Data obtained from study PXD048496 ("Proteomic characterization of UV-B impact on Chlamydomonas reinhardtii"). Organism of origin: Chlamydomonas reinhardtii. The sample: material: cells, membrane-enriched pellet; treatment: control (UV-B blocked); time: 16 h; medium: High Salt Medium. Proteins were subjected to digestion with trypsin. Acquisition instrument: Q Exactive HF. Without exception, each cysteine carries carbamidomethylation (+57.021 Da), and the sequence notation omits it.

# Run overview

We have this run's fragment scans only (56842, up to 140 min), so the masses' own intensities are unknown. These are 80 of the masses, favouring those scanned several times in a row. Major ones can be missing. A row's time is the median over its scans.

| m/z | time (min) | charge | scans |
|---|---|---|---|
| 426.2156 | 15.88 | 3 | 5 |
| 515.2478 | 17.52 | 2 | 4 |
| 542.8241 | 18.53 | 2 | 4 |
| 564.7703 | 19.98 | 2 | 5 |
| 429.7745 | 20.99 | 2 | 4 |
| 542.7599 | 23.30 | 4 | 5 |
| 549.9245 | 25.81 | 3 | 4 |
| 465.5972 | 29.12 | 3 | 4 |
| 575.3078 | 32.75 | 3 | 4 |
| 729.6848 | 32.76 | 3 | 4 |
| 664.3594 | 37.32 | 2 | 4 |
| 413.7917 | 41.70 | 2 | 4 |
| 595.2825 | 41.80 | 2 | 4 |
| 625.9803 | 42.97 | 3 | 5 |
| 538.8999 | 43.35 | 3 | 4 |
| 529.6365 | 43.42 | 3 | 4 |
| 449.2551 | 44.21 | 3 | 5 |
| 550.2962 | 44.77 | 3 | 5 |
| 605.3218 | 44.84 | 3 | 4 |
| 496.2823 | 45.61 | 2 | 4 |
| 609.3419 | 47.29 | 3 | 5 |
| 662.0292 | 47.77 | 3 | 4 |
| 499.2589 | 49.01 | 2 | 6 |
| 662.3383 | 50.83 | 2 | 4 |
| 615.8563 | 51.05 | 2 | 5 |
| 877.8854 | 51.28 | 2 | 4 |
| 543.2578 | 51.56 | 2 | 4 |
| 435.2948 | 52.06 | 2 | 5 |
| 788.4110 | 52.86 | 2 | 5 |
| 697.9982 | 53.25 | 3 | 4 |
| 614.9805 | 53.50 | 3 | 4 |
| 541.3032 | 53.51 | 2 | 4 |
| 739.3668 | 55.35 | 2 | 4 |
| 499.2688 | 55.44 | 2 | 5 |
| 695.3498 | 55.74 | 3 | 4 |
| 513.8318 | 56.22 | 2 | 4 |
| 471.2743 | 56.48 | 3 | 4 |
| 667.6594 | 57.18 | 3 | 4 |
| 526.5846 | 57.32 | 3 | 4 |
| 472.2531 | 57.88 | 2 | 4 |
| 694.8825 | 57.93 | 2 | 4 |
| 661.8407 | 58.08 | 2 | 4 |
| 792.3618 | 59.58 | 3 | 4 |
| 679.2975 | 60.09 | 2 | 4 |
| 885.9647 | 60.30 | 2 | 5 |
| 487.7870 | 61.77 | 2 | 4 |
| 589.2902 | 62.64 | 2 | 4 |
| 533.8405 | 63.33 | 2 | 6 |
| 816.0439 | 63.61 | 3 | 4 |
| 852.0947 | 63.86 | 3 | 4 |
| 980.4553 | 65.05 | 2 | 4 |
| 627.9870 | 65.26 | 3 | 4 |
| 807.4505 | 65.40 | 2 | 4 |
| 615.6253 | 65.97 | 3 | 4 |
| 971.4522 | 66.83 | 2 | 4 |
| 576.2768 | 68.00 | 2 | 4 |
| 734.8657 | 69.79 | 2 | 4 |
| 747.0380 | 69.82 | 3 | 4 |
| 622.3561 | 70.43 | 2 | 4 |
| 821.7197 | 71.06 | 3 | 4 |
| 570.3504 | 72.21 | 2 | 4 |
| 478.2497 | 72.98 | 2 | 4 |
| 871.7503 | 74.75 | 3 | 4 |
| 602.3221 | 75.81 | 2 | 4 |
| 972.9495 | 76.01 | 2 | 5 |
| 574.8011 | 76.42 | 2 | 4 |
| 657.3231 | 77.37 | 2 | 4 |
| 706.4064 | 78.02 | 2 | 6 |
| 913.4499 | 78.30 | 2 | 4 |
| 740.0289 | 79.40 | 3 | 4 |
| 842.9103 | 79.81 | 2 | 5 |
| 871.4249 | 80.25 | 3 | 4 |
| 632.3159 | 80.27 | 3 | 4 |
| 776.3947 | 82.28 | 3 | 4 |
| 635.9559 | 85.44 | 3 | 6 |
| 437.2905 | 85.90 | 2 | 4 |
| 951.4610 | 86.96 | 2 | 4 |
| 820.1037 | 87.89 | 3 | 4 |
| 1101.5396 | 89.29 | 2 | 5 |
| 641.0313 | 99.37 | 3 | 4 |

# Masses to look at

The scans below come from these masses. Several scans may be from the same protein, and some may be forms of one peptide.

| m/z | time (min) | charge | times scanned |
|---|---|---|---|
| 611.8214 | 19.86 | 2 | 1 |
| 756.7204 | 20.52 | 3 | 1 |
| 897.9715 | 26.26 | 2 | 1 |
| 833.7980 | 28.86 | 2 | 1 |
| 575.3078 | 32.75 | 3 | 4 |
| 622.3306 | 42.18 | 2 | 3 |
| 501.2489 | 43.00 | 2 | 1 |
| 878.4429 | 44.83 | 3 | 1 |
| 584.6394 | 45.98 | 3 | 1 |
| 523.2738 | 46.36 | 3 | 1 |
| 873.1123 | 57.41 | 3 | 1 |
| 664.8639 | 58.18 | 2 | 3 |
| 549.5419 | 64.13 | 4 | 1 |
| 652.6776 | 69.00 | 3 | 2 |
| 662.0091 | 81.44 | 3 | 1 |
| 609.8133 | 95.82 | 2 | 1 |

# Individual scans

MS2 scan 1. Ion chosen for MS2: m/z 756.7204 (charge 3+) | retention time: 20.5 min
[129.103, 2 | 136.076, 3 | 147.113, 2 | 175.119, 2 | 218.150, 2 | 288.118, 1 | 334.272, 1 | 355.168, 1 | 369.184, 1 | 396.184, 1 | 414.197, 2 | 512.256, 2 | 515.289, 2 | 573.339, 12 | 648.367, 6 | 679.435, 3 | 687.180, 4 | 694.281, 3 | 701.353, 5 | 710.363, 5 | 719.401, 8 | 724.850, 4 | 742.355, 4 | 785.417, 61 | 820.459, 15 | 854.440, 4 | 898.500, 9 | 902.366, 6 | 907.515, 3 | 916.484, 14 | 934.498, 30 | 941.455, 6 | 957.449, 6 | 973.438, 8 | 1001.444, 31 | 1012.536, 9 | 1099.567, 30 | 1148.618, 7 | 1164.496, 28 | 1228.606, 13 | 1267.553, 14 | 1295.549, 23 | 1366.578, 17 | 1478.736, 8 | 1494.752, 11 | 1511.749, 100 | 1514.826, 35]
Sequence: ACNKVQAGGAYTLNTASSVTVR
Reliability: high, 90%
Source protein: Uncharacterized protein (CHLRE_06g257150v5, A8HY08)
Assignments: 136.076 [imm(Y)], 175.119 [y1], 515.289 [y10-H2O 2+], 648.367 [y6], 701.353 [b6], 719.401 [y7], 724.850 [b14 2+], 820.459 [y8], 916.484 [y9-H2O], 934.498 [y9], 957.449 [b10], 1148.618 [y11], 1478.736 [y15-H2O]

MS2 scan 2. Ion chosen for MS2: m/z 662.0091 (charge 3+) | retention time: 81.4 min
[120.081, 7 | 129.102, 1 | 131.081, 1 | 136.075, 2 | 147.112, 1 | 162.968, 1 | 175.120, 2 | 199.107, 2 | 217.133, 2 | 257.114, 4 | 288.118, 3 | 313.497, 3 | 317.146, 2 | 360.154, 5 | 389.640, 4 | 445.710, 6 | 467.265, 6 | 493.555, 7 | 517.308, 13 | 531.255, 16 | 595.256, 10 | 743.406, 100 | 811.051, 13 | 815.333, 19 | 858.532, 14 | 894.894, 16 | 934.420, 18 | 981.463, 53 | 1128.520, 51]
Sequence: [Formyl]-DLDAGRLPDFLPETAAVR
Reliability: low, 40%
Competing matches: other [low, 60%]
Source protein: Malate synthase (MS1, Q6X898), if the peptide is right
Assignments: 120.081 [imm(F)], 175.120 [y1], 257.114 [b2], 360.154 [int. PDF], 517.308 [y5], 743.406 [y7], 981.463 [b9], 1128.520 [b10]

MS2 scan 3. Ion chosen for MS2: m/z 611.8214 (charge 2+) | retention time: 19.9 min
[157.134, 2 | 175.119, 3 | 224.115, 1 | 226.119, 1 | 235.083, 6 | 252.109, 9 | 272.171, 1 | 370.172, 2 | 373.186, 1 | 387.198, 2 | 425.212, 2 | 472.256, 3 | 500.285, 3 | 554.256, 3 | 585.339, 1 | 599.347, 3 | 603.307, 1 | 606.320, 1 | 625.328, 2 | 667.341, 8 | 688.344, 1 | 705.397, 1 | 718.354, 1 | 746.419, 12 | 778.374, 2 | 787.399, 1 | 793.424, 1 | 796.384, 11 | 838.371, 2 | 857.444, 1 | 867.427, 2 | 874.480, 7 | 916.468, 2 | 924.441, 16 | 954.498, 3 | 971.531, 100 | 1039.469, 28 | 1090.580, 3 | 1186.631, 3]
Sequence: NHPQFVLPDR
Reliability: very high, 99%
Source protein: Malate synthase (MS1, Q6X898)
Assignments: 175.119 [y1], 224.115 [a2], 226.119 [int. PQ], 235.083 [b2-NH3], 252.109 [b2], 370.172 [y3-NH3], 373.186 [int. PQF], 387.198 [y3], 472.256 [int. PQFV], 500.285 [y4], 585.339 [int. PQFVL], 599.347 [y5], 603.307 [precursor-NH3 2+], 746.419 [y6], 857.444 [y7-NH3], 874.480 [y7], 916.468 [b8-NH3], 954.498 [y8-NH3], 971.531 [y8], 1090.580 [y9-H2O]

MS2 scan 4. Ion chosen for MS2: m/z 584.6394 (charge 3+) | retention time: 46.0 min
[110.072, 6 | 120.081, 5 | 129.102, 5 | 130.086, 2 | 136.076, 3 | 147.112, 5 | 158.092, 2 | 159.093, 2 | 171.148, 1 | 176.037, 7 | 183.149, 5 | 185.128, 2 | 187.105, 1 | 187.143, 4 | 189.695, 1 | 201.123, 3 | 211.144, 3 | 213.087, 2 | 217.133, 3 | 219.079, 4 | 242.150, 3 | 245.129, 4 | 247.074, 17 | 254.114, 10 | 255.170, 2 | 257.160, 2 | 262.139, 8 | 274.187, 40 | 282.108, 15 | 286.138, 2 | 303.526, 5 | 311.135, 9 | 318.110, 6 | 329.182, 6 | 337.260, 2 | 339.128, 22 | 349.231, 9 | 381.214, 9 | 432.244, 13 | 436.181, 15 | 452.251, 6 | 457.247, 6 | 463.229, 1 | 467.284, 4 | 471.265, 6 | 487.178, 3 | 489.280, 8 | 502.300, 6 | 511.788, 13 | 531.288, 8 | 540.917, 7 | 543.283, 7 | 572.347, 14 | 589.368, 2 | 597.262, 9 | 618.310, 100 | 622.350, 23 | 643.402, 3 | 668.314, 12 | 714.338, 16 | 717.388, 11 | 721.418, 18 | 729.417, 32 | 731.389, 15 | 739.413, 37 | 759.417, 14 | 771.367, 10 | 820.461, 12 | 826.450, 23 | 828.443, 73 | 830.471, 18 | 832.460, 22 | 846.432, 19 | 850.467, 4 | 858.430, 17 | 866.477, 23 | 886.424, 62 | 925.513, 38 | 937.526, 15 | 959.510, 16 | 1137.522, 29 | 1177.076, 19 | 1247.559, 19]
Sequence: [Formyl]-RDDVTVTAHNLLDVR
Reliability: low, 60%
Competing matches: RDDVT[Formyl]VTAHNLLDVR [very low, 5%]; other [very low, 35%]
Too few site-determining ions to place the modification firmly.
Source protein: Malate synthase (MS1, Q6X898), if the peptide is right
Assignments under the best match: 110.072 [imm(H)], 158.092 [y1-NH3], 257.160 [y2-NH3], 274.187 [y2], 502.300 [y4], 597.262 [b5-H2O], 714.338 [b6], 729.417 [y6], 858.430 [a8], 866.477 [y7], 886.424 [b8], 937.526 [y8], 1137.522 [b10]

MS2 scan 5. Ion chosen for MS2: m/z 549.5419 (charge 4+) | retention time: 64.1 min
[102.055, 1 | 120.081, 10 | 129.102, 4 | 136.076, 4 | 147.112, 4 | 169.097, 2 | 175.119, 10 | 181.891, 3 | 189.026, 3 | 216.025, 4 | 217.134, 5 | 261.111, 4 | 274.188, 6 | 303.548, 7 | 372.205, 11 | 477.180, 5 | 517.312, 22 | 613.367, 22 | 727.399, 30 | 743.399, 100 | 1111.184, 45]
Sequence: [Gln->pyro-Glu]-QKDLDAGRLPDFLPETAAVR
Reliability: low, 60%
Competing matches: other [low, 40%]
Source protein: Malate synthase (MS1, Q6X898), if the peptide is right
Assignments: 102.055 [imm(E)], 120.081 [imm(F)], 175.119 [y1], 274.188 [y2], 372.205 [y7 2+], 517.312 [y5], 743.399 [y7]

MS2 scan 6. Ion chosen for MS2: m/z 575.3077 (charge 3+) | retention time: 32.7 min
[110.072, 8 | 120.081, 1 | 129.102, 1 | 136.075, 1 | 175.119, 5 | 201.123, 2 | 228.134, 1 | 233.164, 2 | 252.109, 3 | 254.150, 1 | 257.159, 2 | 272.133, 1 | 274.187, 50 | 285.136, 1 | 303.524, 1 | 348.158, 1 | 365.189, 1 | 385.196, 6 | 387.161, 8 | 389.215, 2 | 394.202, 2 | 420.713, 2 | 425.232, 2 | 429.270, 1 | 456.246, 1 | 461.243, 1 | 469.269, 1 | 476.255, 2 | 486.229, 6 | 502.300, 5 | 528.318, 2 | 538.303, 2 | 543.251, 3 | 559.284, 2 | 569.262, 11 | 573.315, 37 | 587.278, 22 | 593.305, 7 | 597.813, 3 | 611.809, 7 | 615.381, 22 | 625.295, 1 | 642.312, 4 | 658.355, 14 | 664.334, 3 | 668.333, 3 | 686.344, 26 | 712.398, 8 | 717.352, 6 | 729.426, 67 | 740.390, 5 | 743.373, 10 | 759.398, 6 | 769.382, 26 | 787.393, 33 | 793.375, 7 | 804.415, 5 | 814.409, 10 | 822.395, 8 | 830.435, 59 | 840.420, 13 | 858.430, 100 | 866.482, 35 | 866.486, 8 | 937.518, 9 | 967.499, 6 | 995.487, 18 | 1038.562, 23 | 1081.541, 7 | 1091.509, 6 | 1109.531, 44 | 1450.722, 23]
Sequence: RDDVTVTAHNLLDVR
Reliability: very high, 99%
Source protein: Malate synthase (MS1, Q6X898)
Assignments: 110.072 [imm(H)], 175.119 [y1], 201.123 [int. VT], 228.134 [int. NL], 252.109 [int. HN], 257.159 [y2-NH3], 272.133 [b2], 274.187 [y2], 285.136 [b5-H2O 2+], 385.196 [b7-H2O 2+], 387.161 [b3], 389.215 [y3], 394.202 [b7 2+], 420.713 [b8-H2O 2+], 425.232 [y7-NH3 2+], 456.246 [int. NLLD], 469.269 [y8 2+], 486.229 [b4], 502.300 [y4], 559.284 [a5], 569.262 [b5-H2O], 587.278 [b5], 611.809 [b11 2+], 615.381 [y5], 658.355 [a6], 668.333 [b6-H2O], 686.344 [b6], 712.398 [y6-NH3], 717.352 [b13-NH3 2+], 729.426 [y6], 759.398 [a7], 769.382 [b7-H2O], 787.393 [b7], 830.435 [a8], 840.420 [b8-H2O], 858.430 [b8], 866.486 [y7], 937.518 [y8], 967.499 [a9], 995.487 [b9], 1038.562 [y9], 1081.541 [a10], 1091.509 [b10-H2O], 1109.531 [b10], 1450.722 [b13]

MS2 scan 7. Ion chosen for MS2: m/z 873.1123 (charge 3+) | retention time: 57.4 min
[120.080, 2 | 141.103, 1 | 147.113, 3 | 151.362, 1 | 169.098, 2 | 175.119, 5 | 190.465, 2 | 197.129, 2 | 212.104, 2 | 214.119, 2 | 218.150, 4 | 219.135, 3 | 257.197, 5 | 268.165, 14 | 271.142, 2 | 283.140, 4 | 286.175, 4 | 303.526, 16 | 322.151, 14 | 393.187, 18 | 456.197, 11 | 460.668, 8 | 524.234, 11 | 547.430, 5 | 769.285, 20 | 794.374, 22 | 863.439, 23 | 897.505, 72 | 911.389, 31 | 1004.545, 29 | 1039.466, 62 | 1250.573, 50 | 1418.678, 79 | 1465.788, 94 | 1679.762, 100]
Sequence: [Formyl]-GVHAMGGMAAQIPIKDDPAANAAALAK
Reliability: low, 40%
Competing matches: other [low, 60%]
Source protein: Malate synthase (MS1, Q6X898), if the peptide is right
Assignments: 147.113 [y1], 214.119 [int. AAA], 218.150 [y2], 271.142 [int. AAQ], 322.151 [b3], 393.187 [b4], 456.197 [b10 2+], 524.234 [b5], 897.505 [y10], 911.389 [b10], 1465.788 [y15]

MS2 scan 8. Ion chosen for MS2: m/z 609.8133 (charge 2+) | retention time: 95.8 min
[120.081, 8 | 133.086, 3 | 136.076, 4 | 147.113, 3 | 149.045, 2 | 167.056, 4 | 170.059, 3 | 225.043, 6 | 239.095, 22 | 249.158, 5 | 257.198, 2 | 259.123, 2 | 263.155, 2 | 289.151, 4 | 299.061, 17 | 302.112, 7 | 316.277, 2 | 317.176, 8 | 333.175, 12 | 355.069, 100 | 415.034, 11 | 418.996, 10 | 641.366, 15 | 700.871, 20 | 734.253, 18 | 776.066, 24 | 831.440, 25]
Sequence: WDYIFSFIK
Reliability: low, 60%
Competing matches: other [low, 40%]
Source protein: Malate synthase (MS1, Q6X898), if the peptide is right
Assignments: 120.081 [imm(F)], 136.076 [imm(Y)], 147.113 [y1], 302.112 [b2], 641.366 [y5]

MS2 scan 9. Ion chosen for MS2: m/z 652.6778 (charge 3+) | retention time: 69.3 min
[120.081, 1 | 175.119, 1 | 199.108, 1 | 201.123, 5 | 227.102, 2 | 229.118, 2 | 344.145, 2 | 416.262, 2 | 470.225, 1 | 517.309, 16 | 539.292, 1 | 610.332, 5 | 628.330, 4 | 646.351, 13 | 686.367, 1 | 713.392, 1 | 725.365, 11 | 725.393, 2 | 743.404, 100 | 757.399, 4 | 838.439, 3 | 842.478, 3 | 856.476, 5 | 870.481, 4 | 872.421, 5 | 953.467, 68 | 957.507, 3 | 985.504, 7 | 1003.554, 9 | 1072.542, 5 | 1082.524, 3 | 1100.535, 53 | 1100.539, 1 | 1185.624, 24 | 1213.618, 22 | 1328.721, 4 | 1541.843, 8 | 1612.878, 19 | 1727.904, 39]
Sequence: DLDAGRLPDFLPETAAVR
Reliability: very high, 99%
Source protein: Malate synthase (MS1, Q6X898)
Assignments: 120.081 [imm(F)], 175.119 [y1], 199.108 [int. PE-CO], 201.123 [a2], 227.102 [int. PE], 229.118 [b2], 344.145 [b3], 416.262 [y4], 470.225 [int. PETAA], 517.309 [y5], 646.351 [y6], 725.393 [y7-H2O], 743.404 [y7], 838.439 [b8], 953.467 [b9], 1003.554 [y9], 1072.542 [a10], 1082.524 [b10-H2O], 1100.535 [b10], 1185.624 [a11], 1213.618 [b11], 1328.721 [y12], 1541.843 [y14], 1612.878 [y15], 1727.904 [y16]

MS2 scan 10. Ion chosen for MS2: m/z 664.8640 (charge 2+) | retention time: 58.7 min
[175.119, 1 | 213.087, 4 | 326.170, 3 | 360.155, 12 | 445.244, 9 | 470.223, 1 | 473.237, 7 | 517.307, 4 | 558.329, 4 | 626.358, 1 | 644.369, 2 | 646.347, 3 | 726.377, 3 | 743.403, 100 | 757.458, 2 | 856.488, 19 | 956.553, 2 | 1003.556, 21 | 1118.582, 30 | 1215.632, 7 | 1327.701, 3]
Against scan 9, the neutral mass is about 627.30 Da lighter. Shared peaks include that scan's y1, y5, y6, y7 and y9. Shifted by that mass: that scan's b9 to 326.170 (b3 here), b10 to 473.237 (b4 here).
Sequence: LPDFLPETAAVR
Reliability: very high, 99%
Source protein: Malate synthase (MS1, Q6X898)
Assignments: 175.119 [y1], 213.087 [int. PD], 326.170 [b3], 360.155 [int. PDF], 445.244 [a4], 470.223 [int. PETAA], 473.237 [b4], 517.307 [y5], 646.347 [y6], 726.377 [y7-NH3], 743.403 [y7], 856.488 [y8], 1003.556 [y9], 1118.582 [y10], 1215.632 [y11]

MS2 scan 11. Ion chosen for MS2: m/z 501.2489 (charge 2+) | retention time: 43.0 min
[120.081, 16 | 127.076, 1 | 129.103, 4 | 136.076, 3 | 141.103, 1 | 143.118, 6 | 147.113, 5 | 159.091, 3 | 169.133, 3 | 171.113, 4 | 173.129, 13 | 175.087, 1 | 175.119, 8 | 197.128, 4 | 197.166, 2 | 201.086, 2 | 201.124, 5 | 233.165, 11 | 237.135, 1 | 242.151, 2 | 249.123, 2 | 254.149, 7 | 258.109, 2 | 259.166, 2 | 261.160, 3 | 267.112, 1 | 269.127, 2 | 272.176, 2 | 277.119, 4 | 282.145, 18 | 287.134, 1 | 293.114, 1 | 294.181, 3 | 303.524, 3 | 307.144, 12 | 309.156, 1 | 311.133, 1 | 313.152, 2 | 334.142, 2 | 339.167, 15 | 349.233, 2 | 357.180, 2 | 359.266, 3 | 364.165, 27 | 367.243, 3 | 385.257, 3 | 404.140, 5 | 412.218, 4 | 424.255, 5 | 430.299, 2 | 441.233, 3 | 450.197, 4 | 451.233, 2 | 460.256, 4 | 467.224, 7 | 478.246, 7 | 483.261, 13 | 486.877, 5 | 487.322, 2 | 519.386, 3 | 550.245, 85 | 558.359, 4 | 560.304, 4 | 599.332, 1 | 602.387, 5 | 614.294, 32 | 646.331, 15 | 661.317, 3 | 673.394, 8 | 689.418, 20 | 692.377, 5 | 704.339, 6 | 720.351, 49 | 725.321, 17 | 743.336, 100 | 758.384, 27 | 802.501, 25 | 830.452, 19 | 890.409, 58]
Sequence: [Gln->pyro-Glu]-QAVGIWGCK
Reliability: very high, 99%
Source protein: Uncharacterized protein (CHLRE_06g257150v5, A8HY08)
Assignments: 129.103 [y1-H2O], 147.113 [y1], 159.091 [imm(W)], 254.149 [a3], 267.112 [y4-NH3 2+], 282.145 [b3], 307.144 [y2], 339.167 [b4], 364.165 [y3], 404.140 [int. WGC], 550.245 [y4], 720.351 [y6]
Probably mixed in: LFEFYER, 2+, precursor 502.25. Ions: 175.119 [y1], 261.160 [b2], 467.224 [y3], 614.294 [y4], 743.336 [y5], 890.409 [y6]

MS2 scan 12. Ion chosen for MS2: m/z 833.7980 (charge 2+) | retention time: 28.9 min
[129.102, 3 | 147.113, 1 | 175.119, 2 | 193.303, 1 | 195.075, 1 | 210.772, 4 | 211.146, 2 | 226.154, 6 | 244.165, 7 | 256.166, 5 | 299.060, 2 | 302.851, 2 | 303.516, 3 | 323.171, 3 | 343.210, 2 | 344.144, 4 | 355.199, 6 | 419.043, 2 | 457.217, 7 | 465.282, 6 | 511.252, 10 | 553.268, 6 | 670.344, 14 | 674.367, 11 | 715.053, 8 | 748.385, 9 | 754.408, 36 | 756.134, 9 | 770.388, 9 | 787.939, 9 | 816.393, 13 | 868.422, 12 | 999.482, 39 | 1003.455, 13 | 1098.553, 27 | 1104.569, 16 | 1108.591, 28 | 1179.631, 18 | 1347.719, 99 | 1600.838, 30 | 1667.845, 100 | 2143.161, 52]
Sequence: no reliable match

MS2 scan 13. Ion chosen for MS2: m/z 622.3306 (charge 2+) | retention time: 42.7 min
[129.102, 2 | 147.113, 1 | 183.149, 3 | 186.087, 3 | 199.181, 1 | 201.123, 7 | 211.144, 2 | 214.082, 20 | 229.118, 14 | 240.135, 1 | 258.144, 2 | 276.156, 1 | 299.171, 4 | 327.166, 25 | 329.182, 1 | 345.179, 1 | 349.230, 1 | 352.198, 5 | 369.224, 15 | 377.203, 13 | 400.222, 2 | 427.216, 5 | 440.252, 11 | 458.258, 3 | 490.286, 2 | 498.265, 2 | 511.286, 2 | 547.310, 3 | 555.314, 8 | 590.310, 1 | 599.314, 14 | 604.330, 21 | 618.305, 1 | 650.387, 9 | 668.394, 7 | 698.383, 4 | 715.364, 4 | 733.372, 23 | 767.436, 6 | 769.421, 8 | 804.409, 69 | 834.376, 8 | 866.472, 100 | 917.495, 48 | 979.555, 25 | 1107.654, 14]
Sequence: [Formyl]-GGALLAEGGITEK
Reliability: high, 85%
Competing matches: other [very low, 15%]
Source protein: Malate synthase (MS1, Q6X898)
Assignments: 129.102 [y1-H2O], 147.113 [y1], 186.087 [a3], 214.082 [b3], 258.144 [y2-H2O], 276.156 [y2], 299.171 [a4], 327.166 [b4], 329.182 [int. GGIT], 377.203 [y3], 440.252 [b5], 490.286 [y4], 511.286 [b6], 547.310 [y5], 604.330 [y6], 715.364 [y7-H2O], 733.372 [y7], 804.409 [y8], 917.495 [y9]

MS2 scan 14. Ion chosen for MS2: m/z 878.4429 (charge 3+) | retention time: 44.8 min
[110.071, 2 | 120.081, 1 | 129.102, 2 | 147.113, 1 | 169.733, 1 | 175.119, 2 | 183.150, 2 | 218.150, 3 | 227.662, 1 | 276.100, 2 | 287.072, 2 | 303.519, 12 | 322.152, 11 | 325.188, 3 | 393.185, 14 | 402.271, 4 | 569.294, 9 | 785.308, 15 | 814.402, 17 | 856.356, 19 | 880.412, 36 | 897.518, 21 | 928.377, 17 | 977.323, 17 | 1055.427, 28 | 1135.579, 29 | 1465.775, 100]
Sequence: [Formyl]-GVHAM[Oxidation]GGMAAQIPIKDDPAANAAALAK
Reliability: very low, 25%
Competing matches: [Formyl]-GVHAMGGM[Oxidation]AAQIPIKDDPAANAAALAK [very low, 10%]; other [moderate, 65%]
Too few site-determining ions to place the modification firmly.
Source protein: Malate synthase (MS1, Q6X898), if the peptide is right
Assignments under the best match: 110.071 [imm(H)], 129.102 [y1-H2O], 147.113 [y1], 218.150 [y2], 276.100 [int. AM[Oxidation]G], 322.152 [b3], 393.185 [b4], 402.271 [y4], 569.294 [int. PIKDD], 785.308 [b8], 856.356 [b9], 897.518 [y10], 1055.427 [b11], 1465.775 [y15]

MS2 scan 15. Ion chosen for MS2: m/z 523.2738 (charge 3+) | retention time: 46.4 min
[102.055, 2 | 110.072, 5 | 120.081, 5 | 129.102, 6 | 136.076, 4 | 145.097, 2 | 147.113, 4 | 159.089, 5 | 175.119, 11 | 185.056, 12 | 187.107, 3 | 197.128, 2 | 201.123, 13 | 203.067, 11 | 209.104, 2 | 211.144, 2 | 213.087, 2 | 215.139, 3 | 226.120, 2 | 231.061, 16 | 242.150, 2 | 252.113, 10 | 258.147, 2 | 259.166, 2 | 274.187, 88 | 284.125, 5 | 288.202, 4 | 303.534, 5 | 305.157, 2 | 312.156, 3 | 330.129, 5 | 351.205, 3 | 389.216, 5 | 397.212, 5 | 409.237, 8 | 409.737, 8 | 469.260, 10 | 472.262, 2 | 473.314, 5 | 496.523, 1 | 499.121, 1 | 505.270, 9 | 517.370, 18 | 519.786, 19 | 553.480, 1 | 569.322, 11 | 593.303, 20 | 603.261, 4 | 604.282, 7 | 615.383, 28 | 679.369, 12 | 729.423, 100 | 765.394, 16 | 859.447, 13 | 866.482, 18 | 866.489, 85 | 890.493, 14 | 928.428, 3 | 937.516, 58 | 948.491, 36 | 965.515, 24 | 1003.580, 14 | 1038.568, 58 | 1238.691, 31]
Against scan 6, this peptide measures about 156.10 Da lighter. Shared peaks include that scan's y2, y3, y5, y6, y7, y8, y8 2+ and y9. Moved by the same mass: that scan's b3 to 231.061 (b2 here), b4 to 330.129 (b3 here).
Sequence: DDVTVTAHNLLDVR
Reliability: very high, 99%
Source protein: Malate synthase (MS1, Q6X898)
Assignments: 110.072 [imm(H)], 175.119 [y1], 201.123 [int. VT], 203.067 [a2], 209.104 [int. AH], 231.061 [b2], 274.187 [y2], 330.129 [b3], 389.216 [y3], 469.260 [y8 2+], 519.786 [y9 2+], 569.322 [y10 2+], 615.383 [y5], 729.423 [y6], 866.482 [y7], 937.516 [y8], 1038.568 [y9], 1238.691 [y11]

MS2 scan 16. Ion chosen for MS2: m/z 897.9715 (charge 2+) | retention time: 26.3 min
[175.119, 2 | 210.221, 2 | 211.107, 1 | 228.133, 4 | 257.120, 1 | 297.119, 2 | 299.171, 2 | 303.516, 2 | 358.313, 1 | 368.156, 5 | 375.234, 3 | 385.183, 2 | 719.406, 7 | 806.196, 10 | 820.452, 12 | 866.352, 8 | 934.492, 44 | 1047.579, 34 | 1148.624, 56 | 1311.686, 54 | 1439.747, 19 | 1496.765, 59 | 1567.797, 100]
Against scan 1, this peptide measures about 473.21 Da lighter. The peaks in common include scan 1's y1, y7, y8, y9 and y11.
Sequence: VQAGGAYTLNTASSVTVR
Reliability: very high, 99%
Source protein: Uncharacterized protein (CHLRE_06g257150v5, A8HY08)
Assignments: 175.119 [y1], 211.107 [b2-NH3], 228.133 [b2], 299.171 [b3], 375.234 [y3], 719.406 [y7], 820.452 [y8], 934.492 [y9], 1047.579 [y10], 1148.624 [y11], 1311.686 [y12], 1439.747 [y14], 1496.765 [y15], 1567.797 [y16]

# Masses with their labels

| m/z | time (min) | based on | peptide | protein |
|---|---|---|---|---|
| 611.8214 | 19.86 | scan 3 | NHPQFVLPDR | MS1 |
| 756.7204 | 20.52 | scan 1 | ACNKVQAGGAYTLNTASSVTVR | Uncharacterized protein (A8HY08) |
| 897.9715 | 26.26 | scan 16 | VQAGGAYTLNTASSVTVR | Uncharacterized protein (A8HY08) |
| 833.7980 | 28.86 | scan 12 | no label | - |
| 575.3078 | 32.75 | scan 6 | RDDVTVTAHNLLDVR | MS1 |
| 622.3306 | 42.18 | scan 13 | [Formyl]-GGALLAEGGITEK | MS1 |
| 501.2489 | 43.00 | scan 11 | [Gln->pyro-Glu]-QAVGIWGCK | Uncharacterized protein (A8HY08) |
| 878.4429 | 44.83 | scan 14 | [Formyl]-GVHAM[Oxidation]GGMAAQIPIKDDPAANAAALAK (only a guess) | MS1, if the peptide is right |
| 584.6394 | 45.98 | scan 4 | [Formyl]-RDDVTVTAHNLLDVR (uncertain) | MS1, if the peptide is right |
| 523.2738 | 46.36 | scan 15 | DDVTVTAHNLLDVR | MS1 |
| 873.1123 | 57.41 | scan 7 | [Formyl]-GVHAMGGMAAQIPIKDDPAANAAALAK (only a guess) | MS1, if the peptide is right |
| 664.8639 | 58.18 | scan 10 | LPDFLPETAAVR | MS1 |
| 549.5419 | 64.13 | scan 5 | [Gln->pyro-Glu]-QKDLDAGRLPDFLPETAAVR (uncertain) | MS1, if the peptide is right |
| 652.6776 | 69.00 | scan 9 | DLDAGRLPDFLPETAAVR | MS1 |
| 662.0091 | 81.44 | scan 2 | [Formyl]-DLDAGRLPDFLPETAAVR (only a guess) | MS1, if the peptide is right |
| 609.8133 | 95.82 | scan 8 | WDYIFSFIK (uncertain) | MS1, if the peptide is right |

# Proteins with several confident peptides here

- Scans 1, 11 and 16: 3 peptides of Uncharacterized protein (CHLRE_06g257150v5, A8HY08). These scans cover residues 50-80 of its 92 residues.
- Scans 3, 6, 9, 10, 13 and 15: 6 peptides of Malate synthase (MS1, Q6X898). These scans cover residues 55-72, 290-299 and 395-422 of its 546 residues. Scans 2, 4, 5, 7, 8 and 14 may belong here too.